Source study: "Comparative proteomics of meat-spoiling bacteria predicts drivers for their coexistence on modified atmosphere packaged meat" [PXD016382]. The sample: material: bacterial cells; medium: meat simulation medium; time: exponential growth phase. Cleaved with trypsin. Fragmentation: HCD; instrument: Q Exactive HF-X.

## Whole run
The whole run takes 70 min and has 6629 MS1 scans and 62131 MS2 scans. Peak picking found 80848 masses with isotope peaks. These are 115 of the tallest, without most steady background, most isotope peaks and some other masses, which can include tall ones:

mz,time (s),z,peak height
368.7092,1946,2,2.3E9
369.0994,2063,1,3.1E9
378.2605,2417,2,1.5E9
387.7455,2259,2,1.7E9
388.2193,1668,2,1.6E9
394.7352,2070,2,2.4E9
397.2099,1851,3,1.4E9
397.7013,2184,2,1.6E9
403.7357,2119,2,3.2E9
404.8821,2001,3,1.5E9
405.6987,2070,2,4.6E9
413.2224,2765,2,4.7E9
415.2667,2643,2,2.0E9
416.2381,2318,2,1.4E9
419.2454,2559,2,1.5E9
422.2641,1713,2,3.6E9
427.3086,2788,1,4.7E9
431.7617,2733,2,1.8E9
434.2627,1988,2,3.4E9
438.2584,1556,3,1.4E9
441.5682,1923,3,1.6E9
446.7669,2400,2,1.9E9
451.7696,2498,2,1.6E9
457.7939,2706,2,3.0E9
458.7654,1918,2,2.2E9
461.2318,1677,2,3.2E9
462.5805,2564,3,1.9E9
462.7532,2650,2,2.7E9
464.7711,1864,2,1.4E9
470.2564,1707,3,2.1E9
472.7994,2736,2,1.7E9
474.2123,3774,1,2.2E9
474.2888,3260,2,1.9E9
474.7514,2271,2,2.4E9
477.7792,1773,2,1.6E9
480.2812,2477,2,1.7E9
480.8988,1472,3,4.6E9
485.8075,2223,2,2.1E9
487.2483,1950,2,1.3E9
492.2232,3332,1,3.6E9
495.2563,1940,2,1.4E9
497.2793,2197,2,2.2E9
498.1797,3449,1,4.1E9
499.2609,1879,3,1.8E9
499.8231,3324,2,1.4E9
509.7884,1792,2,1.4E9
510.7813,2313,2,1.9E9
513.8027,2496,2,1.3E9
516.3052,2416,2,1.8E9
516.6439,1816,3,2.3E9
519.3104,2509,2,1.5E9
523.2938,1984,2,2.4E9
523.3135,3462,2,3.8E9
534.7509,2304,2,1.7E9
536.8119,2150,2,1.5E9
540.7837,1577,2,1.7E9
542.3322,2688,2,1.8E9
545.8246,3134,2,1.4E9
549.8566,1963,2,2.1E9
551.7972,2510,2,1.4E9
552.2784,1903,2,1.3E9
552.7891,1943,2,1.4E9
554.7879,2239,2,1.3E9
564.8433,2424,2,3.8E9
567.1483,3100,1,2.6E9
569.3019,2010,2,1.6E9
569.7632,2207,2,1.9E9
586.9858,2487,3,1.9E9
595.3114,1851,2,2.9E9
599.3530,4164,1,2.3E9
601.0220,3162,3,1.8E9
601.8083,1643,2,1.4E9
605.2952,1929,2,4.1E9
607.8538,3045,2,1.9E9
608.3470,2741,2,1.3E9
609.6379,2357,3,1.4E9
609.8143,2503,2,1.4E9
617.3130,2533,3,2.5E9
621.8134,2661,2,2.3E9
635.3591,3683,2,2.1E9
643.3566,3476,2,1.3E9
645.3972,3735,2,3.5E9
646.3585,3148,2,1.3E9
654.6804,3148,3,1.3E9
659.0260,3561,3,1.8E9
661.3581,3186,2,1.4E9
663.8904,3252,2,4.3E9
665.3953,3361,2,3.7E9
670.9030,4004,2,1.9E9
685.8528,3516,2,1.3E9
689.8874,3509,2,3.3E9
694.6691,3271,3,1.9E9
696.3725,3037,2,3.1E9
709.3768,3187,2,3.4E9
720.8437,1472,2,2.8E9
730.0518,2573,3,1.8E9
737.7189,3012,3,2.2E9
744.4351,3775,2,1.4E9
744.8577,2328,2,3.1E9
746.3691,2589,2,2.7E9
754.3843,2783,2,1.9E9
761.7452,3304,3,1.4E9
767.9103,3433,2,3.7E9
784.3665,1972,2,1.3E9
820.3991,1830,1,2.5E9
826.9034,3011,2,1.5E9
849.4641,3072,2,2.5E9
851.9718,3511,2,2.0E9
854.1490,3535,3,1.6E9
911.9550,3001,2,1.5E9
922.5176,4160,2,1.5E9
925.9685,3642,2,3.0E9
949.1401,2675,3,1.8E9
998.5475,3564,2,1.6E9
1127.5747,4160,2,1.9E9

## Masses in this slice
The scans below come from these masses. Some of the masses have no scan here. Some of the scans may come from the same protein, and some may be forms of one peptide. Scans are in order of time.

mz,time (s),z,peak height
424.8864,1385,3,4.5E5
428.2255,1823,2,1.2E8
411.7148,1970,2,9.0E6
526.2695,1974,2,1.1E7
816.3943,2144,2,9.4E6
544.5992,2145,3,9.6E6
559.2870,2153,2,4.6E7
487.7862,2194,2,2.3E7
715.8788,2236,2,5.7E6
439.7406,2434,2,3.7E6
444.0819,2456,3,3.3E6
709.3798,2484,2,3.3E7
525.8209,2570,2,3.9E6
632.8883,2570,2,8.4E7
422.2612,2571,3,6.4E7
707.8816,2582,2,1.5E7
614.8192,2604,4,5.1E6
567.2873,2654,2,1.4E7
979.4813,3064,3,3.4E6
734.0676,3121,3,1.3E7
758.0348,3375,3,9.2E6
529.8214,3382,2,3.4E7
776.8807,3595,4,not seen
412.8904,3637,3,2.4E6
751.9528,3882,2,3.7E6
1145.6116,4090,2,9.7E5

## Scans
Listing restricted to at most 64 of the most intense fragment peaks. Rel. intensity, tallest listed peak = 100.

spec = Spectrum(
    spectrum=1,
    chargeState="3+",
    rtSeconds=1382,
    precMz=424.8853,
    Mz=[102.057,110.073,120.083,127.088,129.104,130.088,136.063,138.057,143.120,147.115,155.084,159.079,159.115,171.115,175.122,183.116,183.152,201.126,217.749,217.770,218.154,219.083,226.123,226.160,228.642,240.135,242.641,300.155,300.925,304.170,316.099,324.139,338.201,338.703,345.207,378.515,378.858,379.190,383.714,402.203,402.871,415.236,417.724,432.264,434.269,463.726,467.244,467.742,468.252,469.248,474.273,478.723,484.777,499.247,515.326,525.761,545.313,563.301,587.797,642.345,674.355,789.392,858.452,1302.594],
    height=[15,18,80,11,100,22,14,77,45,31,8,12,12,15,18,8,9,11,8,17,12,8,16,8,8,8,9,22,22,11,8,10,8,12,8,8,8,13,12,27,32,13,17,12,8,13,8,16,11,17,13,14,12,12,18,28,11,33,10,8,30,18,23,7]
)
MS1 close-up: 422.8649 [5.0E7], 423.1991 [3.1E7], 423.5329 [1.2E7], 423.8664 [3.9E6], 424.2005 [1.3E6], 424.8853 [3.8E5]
What each peak is: y1 +K at 147.115; y2 +A at 218.154; y3^2 +V at 159.115; y5 +NN at 545.313; y6 +E at 674.355; y7 +D at 789.392; y8^2 +H at 463.726; y9^2 +A at 499.247; b4^2 at 242.641; b5^2 +D at 300.155; b8^2 +ENN at 478.723; y1-H2O at 129.104; y1-NH3 at 130.088; y2-NH3 at 201.126; b4-NH3 at 467.244; imm E at 102.057; imm H at 110.073; imm F at 120.083
Proposed sequence: FKAHDENNVAK [0.90]

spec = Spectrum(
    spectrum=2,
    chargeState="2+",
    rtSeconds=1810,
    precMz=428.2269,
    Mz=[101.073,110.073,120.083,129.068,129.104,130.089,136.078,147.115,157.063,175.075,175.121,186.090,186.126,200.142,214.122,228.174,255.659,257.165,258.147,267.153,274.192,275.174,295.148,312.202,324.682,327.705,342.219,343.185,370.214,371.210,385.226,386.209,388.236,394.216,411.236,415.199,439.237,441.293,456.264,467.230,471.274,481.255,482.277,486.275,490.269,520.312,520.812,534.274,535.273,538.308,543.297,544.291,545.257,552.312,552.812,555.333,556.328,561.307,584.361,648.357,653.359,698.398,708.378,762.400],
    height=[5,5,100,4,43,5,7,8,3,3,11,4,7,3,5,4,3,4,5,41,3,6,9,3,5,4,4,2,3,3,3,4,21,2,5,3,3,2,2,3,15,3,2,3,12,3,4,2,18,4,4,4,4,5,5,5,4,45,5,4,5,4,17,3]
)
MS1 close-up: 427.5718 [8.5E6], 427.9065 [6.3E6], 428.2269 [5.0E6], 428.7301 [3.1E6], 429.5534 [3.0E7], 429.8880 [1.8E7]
What each peak is: y1 +K at 147.115; y2 +Q at 275.174; y4 +SQ at 490.269; y5 +A at 561.307; y6 +F at 708.378; b2 +FF at 295.148; y1-H2O at 129.104; y1-NH3 at 130.089; y2-H2O at 257.165; y2-NH3 at 258.147; y3-H2O at 385.226; y3-NH3 at 386.209; y5-H2O at 543.297; a2 at 267.153; int ASQQ at 415.199; imm Q at 101.073; imm F at 120.083
Proposed sequence: FFASQQK [0.99]

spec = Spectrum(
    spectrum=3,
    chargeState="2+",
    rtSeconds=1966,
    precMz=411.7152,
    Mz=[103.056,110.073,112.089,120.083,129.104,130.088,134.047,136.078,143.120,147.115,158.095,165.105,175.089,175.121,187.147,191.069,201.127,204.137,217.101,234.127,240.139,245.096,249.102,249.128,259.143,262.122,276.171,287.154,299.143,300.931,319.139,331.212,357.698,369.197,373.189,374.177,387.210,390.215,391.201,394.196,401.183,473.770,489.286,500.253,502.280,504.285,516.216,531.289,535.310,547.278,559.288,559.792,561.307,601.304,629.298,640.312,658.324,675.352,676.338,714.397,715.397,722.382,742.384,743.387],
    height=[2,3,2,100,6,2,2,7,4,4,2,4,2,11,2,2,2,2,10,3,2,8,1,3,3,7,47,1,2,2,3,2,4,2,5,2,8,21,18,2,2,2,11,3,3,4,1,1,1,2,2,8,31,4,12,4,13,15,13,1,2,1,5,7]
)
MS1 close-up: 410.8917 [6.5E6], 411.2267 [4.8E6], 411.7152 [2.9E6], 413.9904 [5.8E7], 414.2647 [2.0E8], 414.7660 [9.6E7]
What each peak is: y1 +R at 175.121; y2 +T at 276.171; y3 +D at 391.201; y4 +I at 504.285; y5 +G at 561.307; y6 +N at 675.352; b2 +FN at 262.122; y1-NH3 at 158.095; y2-NH3 at 259.143; y3-H2O at 373.189; y6-NH3 at 658.324; b2-NH3 at 245.096; a2 at 234.127; imm R-NH3 at 112.089; imm F at 120.083
Proposed sequence: FNGIDTR [0.99]
Likely interfering peptide: LDRDELVNTR (3+), giving y3 at 390.215; y4 at 489.286; b4 at 500.253; b5 at 629.298; b6 at 742.384

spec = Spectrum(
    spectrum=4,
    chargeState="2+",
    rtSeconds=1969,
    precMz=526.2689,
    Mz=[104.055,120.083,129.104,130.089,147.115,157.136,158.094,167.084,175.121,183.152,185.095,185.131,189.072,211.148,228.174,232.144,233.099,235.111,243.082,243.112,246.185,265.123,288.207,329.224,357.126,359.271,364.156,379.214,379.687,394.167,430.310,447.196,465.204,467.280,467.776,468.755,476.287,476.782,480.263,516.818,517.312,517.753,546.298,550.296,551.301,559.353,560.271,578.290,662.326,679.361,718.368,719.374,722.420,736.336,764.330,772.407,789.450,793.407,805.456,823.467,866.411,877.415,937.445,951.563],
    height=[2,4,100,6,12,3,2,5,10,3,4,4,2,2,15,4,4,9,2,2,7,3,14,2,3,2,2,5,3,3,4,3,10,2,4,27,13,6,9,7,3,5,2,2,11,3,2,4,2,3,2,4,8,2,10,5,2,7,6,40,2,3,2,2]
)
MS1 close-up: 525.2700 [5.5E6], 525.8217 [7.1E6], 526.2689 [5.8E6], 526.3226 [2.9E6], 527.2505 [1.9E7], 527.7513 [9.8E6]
What each peak is: y1 +R at 175.121; y2 +L at 288.207; y4 +EE at 546.298; y7^2 +FSR at 468.755; b6 at 764.330; b7 +L at 877.415; y1-NH3 at 158.094; y6-NH3 at 772.407; a2 at 235.111; a6 at 736.336; p-NH3^2 at 517.753; imm F at 120.083
Proposed sequence: DFSREELR [0.95]
Likely interfering peptide: EMNQATFGR (2+), giving y2 at 232.144; y3 at 379.214; y4 at 480.263; y5 at 551.301; y6 at 679.361; y7 at 793.407

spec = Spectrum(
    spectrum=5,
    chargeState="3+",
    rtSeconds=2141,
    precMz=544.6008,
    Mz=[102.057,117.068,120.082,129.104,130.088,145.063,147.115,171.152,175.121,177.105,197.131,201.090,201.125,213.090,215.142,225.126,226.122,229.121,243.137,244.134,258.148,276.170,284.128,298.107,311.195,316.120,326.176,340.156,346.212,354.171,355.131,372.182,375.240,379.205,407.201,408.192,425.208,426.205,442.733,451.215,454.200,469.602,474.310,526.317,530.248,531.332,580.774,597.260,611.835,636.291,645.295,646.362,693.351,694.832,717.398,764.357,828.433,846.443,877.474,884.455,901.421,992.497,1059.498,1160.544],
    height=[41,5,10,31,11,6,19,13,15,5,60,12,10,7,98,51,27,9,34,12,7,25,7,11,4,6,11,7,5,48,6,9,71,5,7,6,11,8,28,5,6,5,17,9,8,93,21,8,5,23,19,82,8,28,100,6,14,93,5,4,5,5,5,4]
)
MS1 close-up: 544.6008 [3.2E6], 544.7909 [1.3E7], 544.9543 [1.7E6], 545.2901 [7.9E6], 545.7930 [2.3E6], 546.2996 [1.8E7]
What each peak is: y1 +K at 147.115; y3 +ME at 407.201; y6 +DEL at 764.357; y7 +H at 901.421; y7^2 at 451.215; y9 +GT at 1059.498; y9^2 at 530.248; y10 +T at 1160.544; y10^2 at 580.774; y11^2 +E at 645.295; y12^2 +V at 694.832; b2 +GS at 145.063; b3 +V at 244.134; y1-H2O at 129.104; y1-NH3 at 130.088; y2-H2O at 258.148; y11-H2O^2 at 636.291; b3-H2O at 226.122; a2 at 117.068; imm E at 102.057
Proposed sequence: GSVVETGTHDELMEK [0.99]
Likely interfering peptide: ELEADGVVTR (2+), giving y1 at 175.121; b2 at 243.137; y2 at 276.170; b3 at 372.182; y3 at 375.240; y4 at 474.310; y5 at 531.332; y6 at 646.362; y7 at 717.398; y8 at 846.443

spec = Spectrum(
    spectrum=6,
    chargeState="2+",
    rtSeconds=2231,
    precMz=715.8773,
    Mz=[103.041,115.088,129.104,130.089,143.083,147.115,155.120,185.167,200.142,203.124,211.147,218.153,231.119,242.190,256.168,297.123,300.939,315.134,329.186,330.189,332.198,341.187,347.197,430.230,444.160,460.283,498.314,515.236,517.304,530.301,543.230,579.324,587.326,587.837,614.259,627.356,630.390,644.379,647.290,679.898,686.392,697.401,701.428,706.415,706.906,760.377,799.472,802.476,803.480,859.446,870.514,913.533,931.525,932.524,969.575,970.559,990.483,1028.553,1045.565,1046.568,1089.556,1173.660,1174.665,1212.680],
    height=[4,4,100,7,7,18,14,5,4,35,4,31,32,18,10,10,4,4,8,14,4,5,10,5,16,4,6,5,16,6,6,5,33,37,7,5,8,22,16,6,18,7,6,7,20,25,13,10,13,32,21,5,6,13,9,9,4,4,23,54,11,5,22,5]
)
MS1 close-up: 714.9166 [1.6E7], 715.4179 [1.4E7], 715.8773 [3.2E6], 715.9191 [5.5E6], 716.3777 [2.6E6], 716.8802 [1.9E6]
What each peak is: y1 +K at 147.115; y4 +GAG at 332.198; y6 +PT at 530.301; y7 +G at 587.326; y8 +V at 686.392; y9 +I at 799.472; y10 +A at 870.514; b3 +EGQ at 315.134; y1-H2O at 129.104; y1-NH3 at 130.089; b3-H2O at 297.123; b4-H2O at 444.160; b5-H2O at 543.230
Proposed sequence: EGQM(ox)VAIVGPTGAGK [0.98]
Likely interfering peptide: AAIKNETALGLEAK (2+), giving b2 at 143.083; y2 at 218.153; b3 at 256.168; y3 at 347.197; y4 at 460.283; b5 at 498.314; y5 at 517.304; b6 at 627.356; y6 at 630.390; y7 at 701.428; y8 at 802.476; y9 at 931.525; y10 at 1045.565; y11 at 1173.660

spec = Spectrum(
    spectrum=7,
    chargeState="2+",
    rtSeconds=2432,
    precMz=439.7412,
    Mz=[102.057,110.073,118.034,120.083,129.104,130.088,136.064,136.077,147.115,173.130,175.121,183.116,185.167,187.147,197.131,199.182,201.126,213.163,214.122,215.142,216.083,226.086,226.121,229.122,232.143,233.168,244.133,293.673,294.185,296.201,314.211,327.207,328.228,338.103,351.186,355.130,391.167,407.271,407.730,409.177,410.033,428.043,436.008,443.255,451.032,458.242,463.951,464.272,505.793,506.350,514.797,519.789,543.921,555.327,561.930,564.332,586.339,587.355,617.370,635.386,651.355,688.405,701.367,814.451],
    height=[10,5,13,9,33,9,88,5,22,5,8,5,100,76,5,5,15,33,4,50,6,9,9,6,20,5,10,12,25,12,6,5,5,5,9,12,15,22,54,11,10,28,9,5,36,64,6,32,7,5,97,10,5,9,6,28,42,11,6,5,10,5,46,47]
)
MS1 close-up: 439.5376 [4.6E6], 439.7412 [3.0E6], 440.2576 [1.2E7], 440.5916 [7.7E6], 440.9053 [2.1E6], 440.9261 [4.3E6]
What each peak is: y1 +K at 147.115; y2 +F at 294.185; y3 +L at 407.271; y5 +EV at 635.386; y1-NH3 at 130.088; y5-H2O at 617.370; b2-H2O at 226.086; b3-H2O at 355.130; a1 at 102.057; imm F at 120.083
Proposed sequence: ENEVLFK [0.60]

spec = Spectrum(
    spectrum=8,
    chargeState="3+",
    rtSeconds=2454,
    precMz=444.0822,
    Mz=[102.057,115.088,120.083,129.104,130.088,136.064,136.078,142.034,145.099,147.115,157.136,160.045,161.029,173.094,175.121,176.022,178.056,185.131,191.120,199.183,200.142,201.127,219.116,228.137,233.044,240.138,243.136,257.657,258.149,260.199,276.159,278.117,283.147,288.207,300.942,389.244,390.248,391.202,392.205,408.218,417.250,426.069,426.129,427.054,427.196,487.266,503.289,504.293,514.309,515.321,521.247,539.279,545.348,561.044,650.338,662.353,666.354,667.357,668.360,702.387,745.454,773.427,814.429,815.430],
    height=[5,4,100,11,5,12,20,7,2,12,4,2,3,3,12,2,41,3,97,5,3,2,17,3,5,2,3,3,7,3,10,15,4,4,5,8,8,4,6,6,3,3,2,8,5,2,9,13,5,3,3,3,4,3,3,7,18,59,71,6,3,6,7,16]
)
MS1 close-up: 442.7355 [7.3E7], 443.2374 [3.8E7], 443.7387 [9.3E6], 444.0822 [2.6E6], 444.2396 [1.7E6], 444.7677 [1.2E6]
What each peak is: nothing assigned
Proposed sequence: not identified

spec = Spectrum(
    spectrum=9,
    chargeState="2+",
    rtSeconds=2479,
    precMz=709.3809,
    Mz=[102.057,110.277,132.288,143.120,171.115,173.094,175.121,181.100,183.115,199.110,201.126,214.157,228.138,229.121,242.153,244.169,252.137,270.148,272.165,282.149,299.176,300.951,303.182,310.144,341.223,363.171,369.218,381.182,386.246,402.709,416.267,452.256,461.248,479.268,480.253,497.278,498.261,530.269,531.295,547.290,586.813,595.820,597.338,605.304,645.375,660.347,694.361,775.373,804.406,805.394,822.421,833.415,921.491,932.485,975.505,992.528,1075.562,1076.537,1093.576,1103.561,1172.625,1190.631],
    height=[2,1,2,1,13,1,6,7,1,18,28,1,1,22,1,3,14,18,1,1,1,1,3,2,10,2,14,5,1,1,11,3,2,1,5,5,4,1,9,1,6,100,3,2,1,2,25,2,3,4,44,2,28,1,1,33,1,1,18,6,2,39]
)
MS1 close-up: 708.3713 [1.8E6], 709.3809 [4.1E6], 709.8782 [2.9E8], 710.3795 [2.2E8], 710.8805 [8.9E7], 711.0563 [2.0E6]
What each peak is: nothing assigned
Proposed sequence: unidentified

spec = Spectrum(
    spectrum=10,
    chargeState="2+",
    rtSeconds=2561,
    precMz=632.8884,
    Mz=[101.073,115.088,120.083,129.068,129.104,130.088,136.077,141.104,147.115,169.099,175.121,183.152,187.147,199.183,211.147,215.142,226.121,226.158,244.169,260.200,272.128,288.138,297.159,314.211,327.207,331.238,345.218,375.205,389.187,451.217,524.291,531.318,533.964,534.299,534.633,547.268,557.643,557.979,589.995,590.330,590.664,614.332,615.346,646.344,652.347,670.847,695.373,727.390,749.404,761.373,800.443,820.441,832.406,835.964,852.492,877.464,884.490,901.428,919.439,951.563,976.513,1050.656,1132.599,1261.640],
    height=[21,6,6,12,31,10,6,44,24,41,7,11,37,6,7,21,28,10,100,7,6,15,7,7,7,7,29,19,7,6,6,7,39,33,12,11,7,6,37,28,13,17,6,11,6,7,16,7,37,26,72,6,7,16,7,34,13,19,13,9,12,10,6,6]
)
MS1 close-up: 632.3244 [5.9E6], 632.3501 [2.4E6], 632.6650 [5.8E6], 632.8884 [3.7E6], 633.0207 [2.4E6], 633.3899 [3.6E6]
What each peak is: y1 +K at 147.115; y7 at 852.492; y8 +V at 951.563; b2 +TI at 215.142; b3 +V at 314.211; y1-H2O at 129.104; y1-NH3 at 130.088; a2 at 187.147; imm Y at 136.077
Proposed sequence: TIVVEIATYKK [0.90]
Likely interfering peptide: REFNVDASVGAPQVSYR (3+), giving y1 at 175.121; y4 at 524.291; b4 at 547.268; y5 at 652.347; y6 at 749.404; b6 at 761.373; y7 at 820.441; b7 at 832.406; y8 at 877.464; b8 at 919.439

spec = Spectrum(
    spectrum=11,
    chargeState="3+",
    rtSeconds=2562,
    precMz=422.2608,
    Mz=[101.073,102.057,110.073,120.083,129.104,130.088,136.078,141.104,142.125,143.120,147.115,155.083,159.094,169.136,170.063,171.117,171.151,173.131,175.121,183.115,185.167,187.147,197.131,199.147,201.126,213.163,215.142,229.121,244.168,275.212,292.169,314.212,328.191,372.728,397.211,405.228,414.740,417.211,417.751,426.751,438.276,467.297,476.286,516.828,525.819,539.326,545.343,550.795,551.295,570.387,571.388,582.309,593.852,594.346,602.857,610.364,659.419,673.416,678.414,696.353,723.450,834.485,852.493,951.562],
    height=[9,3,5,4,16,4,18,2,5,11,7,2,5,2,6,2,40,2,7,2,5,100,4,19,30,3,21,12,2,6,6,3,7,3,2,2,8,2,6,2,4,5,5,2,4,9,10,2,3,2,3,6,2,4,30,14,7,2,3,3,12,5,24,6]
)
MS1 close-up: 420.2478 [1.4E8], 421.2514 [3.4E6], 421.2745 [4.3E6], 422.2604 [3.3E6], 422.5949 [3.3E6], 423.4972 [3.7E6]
The same neutral mass as scan 10, at another charge and at about the same time. The peaks in common include that scan's b2, b3, y1, y7 and y8.
What each peak is: y1 +K at 147.115; y2 +K at 275.212; y3 +Y at 438.276; y4 +T at 539.326; y5 +A at 610.364; y6 +I at 723.450; y7 +E at 852.493; y7^2 at 426.751; y8 +V at 951.562; y8^2 at 476.286; y9^2 +V at 525.819; b2 +TI at 215.142; b3 +V at 314.212; y1-H2O at 129.104; y1-NH3 at 130.088; y7-H2O at 834.485; b2-H2O at 197.131; a2 at 187.147; int VV-CO at 171.151; int IV-CO at 185.167; int VV at 199.147; int VE-CO at 201.126; int IV at 213.163; int VE at 229.121; int YK at 292.169; int VVE at 328.191; imm E at 102.057; imm Y at 136.078
Proposed sequence: TIVVEIATYKK [0.99]

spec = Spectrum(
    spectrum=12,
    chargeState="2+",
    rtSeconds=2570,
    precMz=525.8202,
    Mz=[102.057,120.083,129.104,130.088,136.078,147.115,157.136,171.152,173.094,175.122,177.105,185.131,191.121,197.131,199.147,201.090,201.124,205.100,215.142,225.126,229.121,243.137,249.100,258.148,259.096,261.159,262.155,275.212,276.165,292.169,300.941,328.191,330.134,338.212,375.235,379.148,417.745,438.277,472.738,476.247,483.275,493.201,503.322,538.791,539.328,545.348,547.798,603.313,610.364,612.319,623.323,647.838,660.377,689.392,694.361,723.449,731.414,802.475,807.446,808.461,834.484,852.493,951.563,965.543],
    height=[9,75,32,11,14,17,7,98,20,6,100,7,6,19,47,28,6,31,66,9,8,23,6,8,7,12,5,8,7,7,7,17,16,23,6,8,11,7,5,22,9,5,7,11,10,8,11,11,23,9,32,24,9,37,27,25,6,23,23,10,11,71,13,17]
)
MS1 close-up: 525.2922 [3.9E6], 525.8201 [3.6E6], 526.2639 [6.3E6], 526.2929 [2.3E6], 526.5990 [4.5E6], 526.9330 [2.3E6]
Against scan 11, this peptide measures about 214.13 Da lighter. The two peak together, so the shorter may have broken off the longer in the ion source. Shared peaks include that scan's y1, y2, y3, y4, y5, y6, y7 and y8.
What each peak is: y1 +K at 147.115; y2 +K at 275.212; y3 +Y at 438.277; y4 +T at 539.328; y5 +A at 610.364; y6 +I at 723.449; y7 +E at 852.493; y8 +V at 951.563; b2 +VV at 199.147; b3 +E at 328.191; y1-H2O at 129.104; y1-NH3 at 130.088; y4-H2O^2 at 261.159; y7-H2O at 834.484; y7-H2O^2 at 417.745; a2 at 171.152; imm E at 102.057; imm Y at 136.078
Proposed sequence: VVEIATYKK [0.99]

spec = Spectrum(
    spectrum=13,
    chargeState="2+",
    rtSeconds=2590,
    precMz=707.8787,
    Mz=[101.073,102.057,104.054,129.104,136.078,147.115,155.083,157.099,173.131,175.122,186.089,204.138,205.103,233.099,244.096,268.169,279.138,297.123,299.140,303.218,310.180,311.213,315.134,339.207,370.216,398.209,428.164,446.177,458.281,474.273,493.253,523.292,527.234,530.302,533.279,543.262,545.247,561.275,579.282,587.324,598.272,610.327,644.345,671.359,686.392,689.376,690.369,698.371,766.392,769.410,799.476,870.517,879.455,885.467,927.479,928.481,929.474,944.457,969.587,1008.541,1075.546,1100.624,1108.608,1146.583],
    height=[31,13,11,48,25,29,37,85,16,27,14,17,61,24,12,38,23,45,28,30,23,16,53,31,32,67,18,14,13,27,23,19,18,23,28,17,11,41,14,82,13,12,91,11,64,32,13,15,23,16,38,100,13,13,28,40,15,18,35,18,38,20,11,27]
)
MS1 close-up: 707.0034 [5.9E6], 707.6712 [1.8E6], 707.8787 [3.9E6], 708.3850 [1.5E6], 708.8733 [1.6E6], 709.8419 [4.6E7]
Against scan 6, this peptide measures about 16.00 Da lighter. The peaks in common include scan 6's b3, y1, y6, y7, y8, y9 and y10.
What each peak is: y1 +K at 147.115; y2 +G at 204.138; y6 at 530.302; y7 +G at 587.324; y8 +V at 686.392; y9 +I at 799.476; y10 +A at 870.517; y11 +V at 969.587; y12 +M at 1100.624; b3 +EGQ at 315.134; b4 +M at 446.177; b5 +V at 545.247; b9 at 885.467; y1-H2O at 129.104; b3-H2O at 297.123; b4-H2O at 428.164; b5-H2O at 527.234; b6-H2O at 598.272; a1 at 102.057; int GAG at 186.089; imm Q at 101.073; imm M at 104.054
Proposed sequence: EGQMVAIVGPTGAGK [0.99]

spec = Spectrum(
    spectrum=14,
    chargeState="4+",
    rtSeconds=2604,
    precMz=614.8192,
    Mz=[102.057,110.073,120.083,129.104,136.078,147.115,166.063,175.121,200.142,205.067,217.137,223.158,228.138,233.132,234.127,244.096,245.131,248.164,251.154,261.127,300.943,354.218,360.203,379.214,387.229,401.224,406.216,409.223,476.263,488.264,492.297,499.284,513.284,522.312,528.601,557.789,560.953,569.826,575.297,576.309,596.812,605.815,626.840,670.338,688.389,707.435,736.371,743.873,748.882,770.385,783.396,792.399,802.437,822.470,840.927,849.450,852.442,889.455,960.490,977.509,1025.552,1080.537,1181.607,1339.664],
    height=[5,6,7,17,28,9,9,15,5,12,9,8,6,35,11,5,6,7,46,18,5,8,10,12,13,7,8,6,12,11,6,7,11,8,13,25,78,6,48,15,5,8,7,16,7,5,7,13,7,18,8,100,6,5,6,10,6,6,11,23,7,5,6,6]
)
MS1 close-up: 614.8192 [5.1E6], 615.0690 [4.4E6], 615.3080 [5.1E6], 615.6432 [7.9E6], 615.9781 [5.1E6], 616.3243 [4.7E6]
What each peak is: y1 +R at 175.121; y3 +GQ at 360.203; y4 +Q at 488.264; y5 +S at 575.297; y6 +I at 688.389; y7 +N at 802.437; y8 +S at 889.455; y9 +A at 960.490; b7^2 at 406.216; b9 +TI at 1025.552; b9^2 at 513.284; b10^2 +L at 569.826; b11^2 +N at 626.840; b13^2 +ED at 748.882; imm E at 102.057; imm H at 110.073; imm Y at 136.078
Proposed sequence: KLPHGYDTILNEDASNISQGQR [0.90]

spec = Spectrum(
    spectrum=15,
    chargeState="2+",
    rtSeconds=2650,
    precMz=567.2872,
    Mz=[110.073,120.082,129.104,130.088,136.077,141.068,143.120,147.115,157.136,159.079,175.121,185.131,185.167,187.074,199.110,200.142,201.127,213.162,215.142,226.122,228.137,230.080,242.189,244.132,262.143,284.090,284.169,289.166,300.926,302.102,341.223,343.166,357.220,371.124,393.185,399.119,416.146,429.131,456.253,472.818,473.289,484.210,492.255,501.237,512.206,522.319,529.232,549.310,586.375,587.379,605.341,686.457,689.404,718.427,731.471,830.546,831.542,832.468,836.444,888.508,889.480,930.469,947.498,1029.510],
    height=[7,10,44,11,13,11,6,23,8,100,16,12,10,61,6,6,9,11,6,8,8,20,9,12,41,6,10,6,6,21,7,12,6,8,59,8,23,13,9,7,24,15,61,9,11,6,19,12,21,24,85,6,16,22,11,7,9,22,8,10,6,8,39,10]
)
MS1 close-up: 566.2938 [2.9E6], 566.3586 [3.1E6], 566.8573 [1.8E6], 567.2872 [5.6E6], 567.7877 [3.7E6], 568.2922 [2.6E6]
What each peak is: y1 +K at 147.115; y2 +D at 262.143; y3 +M at 393.185; y4 +V at 492.255; y5 +I at 605.341; y6 +I at 718.427; y7 +N at 832.468; y8 +D at 947.498; b2 +DA at 187.074; b3 +D at 302.102; b4 +N at 416.146; b5 +I at 529.232; y1-H2O at 129.104; y1-NH3 at 130.088; y2-H2O at 244.132; y8-NH3 at 930.469; b3-H2O at 284.090; b4-NH3 at 399.119; b5-NH3 at 512.206; a2 at 159.079; a5 at 501.237; int IV-CO at 185.167; int NI-CO at 200.142; int IV at 213.162; int NI at 228.137; int DN at 230.080; int NII at 341.223; int DNI at 343.166; int DNII at 456.253
Proposed sequence: DADNIIVMDK [0.99]

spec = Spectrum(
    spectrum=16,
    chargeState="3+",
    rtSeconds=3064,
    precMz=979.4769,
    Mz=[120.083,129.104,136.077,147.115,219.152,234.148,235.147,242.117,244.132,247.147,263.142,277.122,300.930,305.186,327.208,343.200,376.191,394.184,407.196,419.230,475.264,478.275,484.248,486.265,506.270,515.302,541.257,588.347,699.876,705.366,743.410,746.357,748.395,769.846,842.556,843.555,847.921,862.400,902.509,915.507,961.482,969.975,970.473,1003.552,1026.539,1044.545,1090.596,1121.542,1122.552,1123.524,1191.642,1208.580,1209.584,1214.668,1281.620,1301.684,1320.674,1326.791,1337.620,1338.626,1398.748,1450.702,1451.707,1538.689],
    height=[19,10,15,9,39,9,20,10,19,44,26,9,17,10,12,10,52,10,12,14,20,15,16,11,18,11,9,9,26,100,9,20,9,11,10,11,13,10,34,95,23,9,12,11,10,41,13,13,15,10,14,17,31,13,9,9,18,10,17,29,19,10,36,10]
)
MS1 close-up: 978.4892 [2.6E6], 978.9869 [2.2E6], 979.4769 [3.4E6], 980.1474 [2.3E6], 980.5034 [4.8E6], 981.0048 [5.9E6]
What each peak is: y1 +K at 147.115; y6 at 705.366; y8 +PI at 915.507; y9 +E at 1044.545; y11 +GI at 1214.668; y12 +S at 1301.684; y13 +P at 1398.748; y13^2 at 699.876; b2 +VF at 247.147; b3 +E at 376.191; b4 +V at 475.264; b5 +L at 588.347; b11 at 1337.620; b13 +NS at 1538.689; b13^2 at 769.846; y1-H2O at 129.104; y9-H2O at 1026.539; a2 at 219.152; int PSG at 242.117; int KD at 244.132; int FE at 277.122; int PSGIE at 484.248; int LDEK at 486.265; imm F at 120.083; imm Y at 136.077
Proposed sequence: VFEVLDEKDM(ox)DNSPSGIEPIPNSPYK [0.90]

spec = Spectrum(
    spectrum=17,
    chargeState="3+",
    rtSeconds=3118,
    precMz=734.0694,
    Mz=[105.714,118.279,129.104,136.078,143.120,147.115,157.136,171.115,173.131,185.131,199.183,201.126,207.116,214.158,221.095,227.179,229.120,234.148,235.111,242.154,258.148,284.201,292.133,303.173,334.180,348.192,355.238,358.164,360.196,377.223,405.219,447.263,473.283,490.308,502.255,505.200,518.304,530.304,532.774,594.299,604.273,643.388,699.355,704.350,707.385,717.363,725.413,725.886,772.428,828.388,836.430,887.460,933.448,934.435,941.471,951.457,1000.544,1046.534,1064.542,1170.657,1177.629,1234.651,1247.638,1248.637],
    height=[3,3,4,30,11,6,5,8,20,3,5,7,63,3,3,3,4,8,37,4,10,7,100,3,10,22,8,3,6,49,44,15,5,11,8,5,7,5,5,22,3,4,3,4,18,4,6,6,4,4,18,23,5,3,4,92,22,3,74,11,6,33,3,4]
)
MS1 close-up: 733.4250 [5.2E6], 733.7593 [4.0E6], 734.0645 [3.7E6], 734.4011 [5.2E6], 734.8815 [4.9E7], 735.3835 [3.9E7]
What each peak is: y1 +K at 147.115; y3^2 +VV at 173.131; y11 at 1247.638; y18^2 at 1000.544; b2 +SL at 201.126; b3 +G at 258.148; y1-H2O at 129.104; imm Y at 136.078; y11 13C at 1248.637
Proposed sequence: SLGLLNNQIEETYSGHVVVK [0.90]
Likely interfering peptide: AYGLIDEIM(ox)VNSK (2+), giving y2 at 234.148; b2 at 235.111; b3 at 292.133; y3 at 348.192; b4 at 405.219; y4 at 447.263; b5 at 518.304; y5 at 594.299; y6 at 707.385; y7 at 836.430; y8 at 951.457; y9 at 1064.542; y10 at 1177.629; y11 at 1234.651

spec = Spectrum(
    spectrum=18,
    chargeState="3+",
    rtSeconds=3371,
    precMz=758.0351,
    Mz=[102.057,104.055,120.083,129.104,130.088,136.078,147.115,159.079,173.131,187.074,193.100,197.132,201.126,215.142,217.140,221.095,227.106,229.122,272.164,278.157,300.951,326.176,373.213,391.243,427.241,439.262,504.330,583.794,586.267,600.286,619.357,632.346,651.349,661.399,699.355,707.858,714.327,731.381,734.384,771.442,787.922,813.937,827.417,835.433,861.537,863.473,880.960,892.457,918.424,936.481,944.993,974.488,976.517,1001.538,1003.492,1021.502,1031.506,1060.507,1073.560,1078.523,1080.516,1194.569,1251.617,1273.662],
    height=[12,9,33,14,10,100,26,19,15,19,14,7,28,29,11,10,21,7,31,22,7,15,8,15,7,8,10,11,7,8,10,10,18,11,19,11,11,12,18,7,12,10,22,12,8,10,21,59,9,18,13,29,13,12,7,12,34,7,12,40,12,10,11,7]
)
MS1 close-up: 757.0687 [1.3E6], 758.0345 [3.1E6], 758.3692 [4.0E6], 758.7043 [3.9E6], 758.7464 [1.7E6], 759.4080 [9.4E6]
What each peak is: y1 +K at 147.115; y2 +M at 278.157; y3 +L at 391.243; y4 +L at 504.330; y5 +D at 619.357; y6 +D at 734.384; y7 +T at 835.433; y8 +G at 892.457; y9 +E at 1021.502; y10 +G at 1078.523; b2 +IS at 201.126; b5 +FDH at 600.286; b6 +V at 699.355; b7 +Q at 827.417; b8 +F at 974.488; b9 +G at 1031.506; b10 +Y at 1194.569; y1-H2O at 129.104; y1-NH3 at 130.088; y9-H2O at 1003.492; y10-H2O at 1060.507; a2 at 173.131; int GT at 159.079; int GE at 187.074; int GY-CO at 193.100; int GY at 221.095; int DL at 229.122; imm E at 102.057; imm M at 104.055; imm F at 120.083; imm Y at 136.078
Proposed sequence: ISFDHVQFGYGEGTDDLLMK [0.99]

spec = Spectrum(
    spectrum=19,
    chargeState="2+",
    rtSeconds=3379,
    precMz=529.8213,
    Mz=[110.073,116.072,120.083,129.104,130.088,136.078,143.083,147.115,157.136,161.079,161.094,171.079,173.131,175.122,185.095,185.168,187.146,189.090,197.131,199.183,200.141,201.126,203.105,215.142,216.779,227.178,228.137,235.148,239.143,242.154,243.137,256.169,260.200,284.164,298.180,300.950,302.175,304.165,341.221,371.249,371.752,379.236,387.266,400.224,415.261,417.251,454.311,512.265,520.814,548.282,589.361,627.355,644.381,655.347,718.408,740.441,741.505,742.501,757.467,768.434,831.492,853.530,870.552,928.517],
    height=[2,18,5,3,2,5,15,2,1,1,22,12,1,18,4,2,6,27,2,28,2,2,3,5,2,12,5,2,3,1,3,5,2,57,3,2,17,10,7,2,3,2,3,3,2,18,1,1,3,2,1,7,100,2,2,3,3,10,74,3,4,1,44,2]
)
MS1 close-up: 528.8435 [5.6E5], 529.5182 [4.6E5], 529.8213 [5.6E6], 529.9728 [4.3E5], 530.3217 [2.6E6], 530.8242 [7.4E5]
What each peak is: y1 +R at 175.122; y2 +E at 304.165; y3 +L at 417.251; y5 +NL at 644.381; y6 +I at 757.467; y6^2 at 379.236; y7 +L at 870.552; b2 +ST at 189.090; b3 +L at 302.175; b4 +I at 415.261; y3-NH3 at 400.224; y5-NH3 at 627.355; y6-NH3 at 740.441; y7-NH3 at 853.530; b2-H2O at 171.079; b3-H2O at 284.164; a2 at 161.094; a4 at 387.266; p-H2O^2 at 520.814; int TL-CO at 187.146; int TL-H2O at 197.131; int LI-CO at 199.183; int IN-CO at 200.141; int TL at 215.142; int LI at 227.178; int IN at 228.137; int LE at 243.137; int LIN at 341.221; int LINL at 454.311
Proposed sequence: STLINLLER [0.99]

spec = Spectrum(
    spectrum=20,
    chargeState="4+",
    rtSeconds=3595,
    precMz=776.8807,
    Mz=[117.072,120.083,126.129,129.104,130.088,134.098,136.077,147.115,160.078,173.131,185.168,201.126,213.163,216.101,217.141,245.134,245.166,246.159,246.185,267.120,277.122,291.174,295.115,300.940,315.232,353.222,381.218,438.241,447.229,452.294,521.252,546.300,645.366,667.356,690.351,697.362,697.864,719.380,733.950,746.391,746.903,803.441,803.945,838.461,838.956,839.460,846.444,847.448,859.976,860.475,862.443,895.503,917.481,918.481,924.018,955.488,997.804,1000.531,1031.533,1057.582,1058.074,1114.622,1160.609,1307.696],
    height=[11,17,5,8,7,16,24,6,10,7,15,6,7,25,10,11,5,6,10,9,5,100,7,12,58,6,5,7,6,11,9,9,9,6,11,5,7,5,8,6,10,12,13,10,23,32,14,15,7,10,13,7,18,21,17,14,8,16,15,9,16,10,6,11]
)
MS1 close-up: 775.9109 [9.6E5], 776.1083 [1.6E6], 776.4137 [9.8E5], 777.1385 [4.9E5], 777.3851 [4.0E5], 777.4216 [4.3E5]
What each peak is: nothing assigned
Proposed sequence: unidentified

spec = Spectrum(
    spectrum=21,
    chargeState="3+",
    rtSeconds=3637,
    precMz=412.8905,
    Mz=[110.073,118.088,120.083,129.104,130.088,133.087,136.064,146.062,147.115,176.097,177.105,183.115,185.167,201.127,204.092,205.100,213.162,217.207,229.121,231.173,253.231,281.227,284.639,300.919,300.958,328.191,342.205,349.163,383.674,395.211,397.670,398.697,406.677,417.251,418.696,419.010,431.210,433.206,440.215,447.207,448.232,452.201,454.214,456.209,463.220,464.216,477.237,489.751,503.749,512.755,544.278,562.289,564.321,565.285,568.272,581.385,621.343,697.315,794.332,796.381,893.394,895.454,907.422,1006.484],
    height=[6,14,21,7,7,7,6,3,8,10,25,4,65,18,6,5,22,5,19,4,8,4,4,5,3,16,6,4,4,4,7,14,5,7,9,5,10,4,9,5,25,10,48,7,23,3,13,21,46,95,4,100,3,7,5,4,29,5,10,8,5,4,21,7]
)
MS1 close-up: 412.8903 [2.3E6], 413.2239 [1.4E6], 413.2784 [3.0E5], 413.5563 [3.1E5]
What each peak is: y1 +V at 118.088; y2 +I at 231.173; y5 +E(ca)AV at 568.272; y6 +E at 697.315; y7 +V at 796.381; y8 +V at 895.454; b2 +LV at 213.162; b3 +E at 342.205; b8 at 907.422; b9 +V at 1006.484; a2 at 185.167
Proposed sequence: LVEVVEEAVIV + a calcium ion in place of two protons (+37.947 Da) (site open) [0.75]

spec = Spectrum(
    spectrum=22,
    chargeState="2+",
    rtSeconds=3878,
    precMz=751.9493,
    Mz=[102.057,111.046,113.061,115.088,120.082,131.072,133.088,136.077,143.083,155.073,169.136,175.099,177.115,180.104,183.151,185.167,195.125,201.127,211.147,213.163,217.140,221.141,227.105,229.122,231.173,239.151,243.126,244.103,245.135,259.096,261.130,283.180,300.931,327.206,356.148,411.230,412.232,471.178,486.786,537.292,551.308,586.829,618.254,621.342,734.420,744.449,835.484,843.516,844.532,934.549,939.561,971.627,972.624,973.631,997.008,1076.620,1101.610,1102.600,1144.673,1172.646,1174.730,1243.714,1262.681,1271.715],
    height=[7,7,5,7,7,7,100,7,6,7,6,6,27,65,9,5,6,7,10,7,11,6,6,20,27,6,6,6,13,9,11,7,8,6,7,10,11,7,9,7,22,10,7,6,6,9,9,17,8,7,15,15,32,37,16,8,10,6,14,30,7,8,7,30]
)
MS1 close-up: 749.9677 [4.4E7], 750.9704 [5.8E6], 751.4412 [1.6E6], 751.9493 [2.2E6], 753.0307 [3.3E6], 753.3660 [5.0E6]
What each peak is: y2 +IV at 231.173; b6 at 744.449; b7 +V at 843.516; b8^2 +E at 486.786; b9 +E at 1101.610; b9^2 at 551.308; b10 +A at 1172.646; b10^2 at 586.829; b11 +V at 1271.715; y2-H2O at 213.163; a11 at 1243.714; imm E at 102.057; imm F at 120.082
Proposed sequence: FRLVEVVEEAVIV picked at isotope +1 [0.99]

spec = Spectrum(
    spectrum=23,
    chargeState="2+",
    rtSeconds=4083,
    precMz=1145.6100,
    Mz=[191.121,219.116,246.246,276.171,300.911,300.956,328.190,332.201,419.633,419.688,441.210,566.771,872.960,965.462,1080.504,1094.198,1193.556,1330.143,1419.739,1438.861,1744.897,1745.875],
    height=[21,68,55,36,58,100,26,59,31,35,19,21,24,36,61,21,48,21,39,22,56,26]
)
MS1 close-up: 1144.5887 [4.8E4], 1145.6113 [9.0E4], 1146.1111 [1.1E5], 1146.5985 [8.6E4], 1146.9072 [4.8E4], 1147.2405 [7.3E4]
What each peak is: y2 +TR at 276.171; y9 at 965.462; y10 +D at 1080.504; y11 +L at 1193.556; y13 +LI at 1419.739; y16 +PEV at 1744.897; y16^2 at 872.960; b2 +AF at 219.116; b3 +L at 332.201; a2 at 191.121; int LVD at 328.190
Proposed sequence: AFLVDPEVLILDEATSSVDTR [0.90]

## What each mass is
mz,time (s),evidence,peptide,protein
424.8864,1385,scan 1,FKAHDENNVAK,rpsQ
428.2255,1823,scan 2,FFASQQK,ABC transporter ATP-binding protein (A0AAW9JUH4)
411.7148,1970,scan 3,FNGIDTR,ABC transporter ATP-binding protein (A0AAW9JUH4)
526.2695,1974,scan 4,DFSREELR,ABC transporter ATP-binding protein (A0AAW9JUH4)
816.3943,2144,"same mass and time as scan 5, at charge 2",GSVVETGTHDELMEK,ABC transporter ATP-binding protein (A0AAW9JUH4)
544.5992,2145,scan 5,GSVVETGTHDELMEK,ABC transporter ATP-binding protein (A0AAW9JUH4)
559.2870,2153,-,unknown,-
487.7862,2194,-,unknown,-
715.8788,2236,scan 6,EGQM(ox)VAIVGPTGAGK,ABC transporter ATP-binding protein (A0AAW9JUH4)
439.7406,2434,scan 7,ENEVLFK (uncertain),"ABC transporter ATP-binding protein (A0AAW9JUH4), if the peptide is right"
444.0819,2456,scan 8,unknown,-
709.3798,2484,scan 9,unknown,-
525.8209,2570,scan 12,VVEIATYKK,rpsQ
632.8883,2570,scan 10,TIVVEIATYKK,rpsQ
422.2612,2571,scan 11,TIVVEIATYKK,rpsQ
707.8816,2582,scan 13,EGQMVAIVGPTGAGK,ABC transporter ATP-binding protein (A0AAW9JUH4)
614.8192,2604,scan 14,KLPHGYDTILNEDASNISQGQR,ABC transporter ATP-binding protein (A0AAW9JUH4)
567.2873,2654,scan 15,DADNIIVMDK,ABC transporter ATP-binding protein (A0AAW9JUH4)
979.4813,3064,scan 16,VFEVLDEKDM(ox)DNSPSGIEPIPNSPYK,ABC transporter ATP-binding protein (A0AAW9JUH4)
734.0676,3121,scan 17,SLGLLNNQIEETYSGHVVVK,ABC transporter ATP-binding protein (A0AAW9JUH4)
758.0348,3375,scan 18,ISFDHVQFGYGEGTDDLLMK,ABC transporter ATP-binding protein (A0AAW9JUH4)
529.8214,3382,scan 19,STLINLLER,ABC transporter ATP-binding protein (A0AAW9JUH4)
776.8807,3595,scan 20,unknown,-
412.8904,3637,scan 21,"LVEVVEEAVIV, carrying a calcium ion in place of two protons (+37.947 Da) at an undetermined site (uncertain)","rpsQ, if the peptide is right"
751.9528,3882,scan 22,FRLVEVVEEAVIV picked at isotope +1,rpsQ
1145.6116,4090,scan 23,AFLVDPEVLILDEATSSVDTR,ABC transporter ATP-binding protein (A0AAW9JUH4)

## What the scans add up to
- Scans 1, 10, 11, 12 and 22: 4 peptides of Small ribosomal subunit protein uS17 (rpsQ, A0AAW9K3Z4). These scans cover residues 23-33, 47-57 and 76-88 of its 88 residues. Scan 21 may belong here too.
- Scans 2, 3, 4, 5, 6, 13, 14, 15, 16, 17, 18, 19 and 23: 12 peptides of ABC transporter ATP-binding protein (RAK27_01380, A0AAW9JUH4). These scans cover residues 235-261, 361-406, 414-437, 448-462, 511-532, 540-560 and 590-614 of its 632 residues. Scan 7 may belong here too.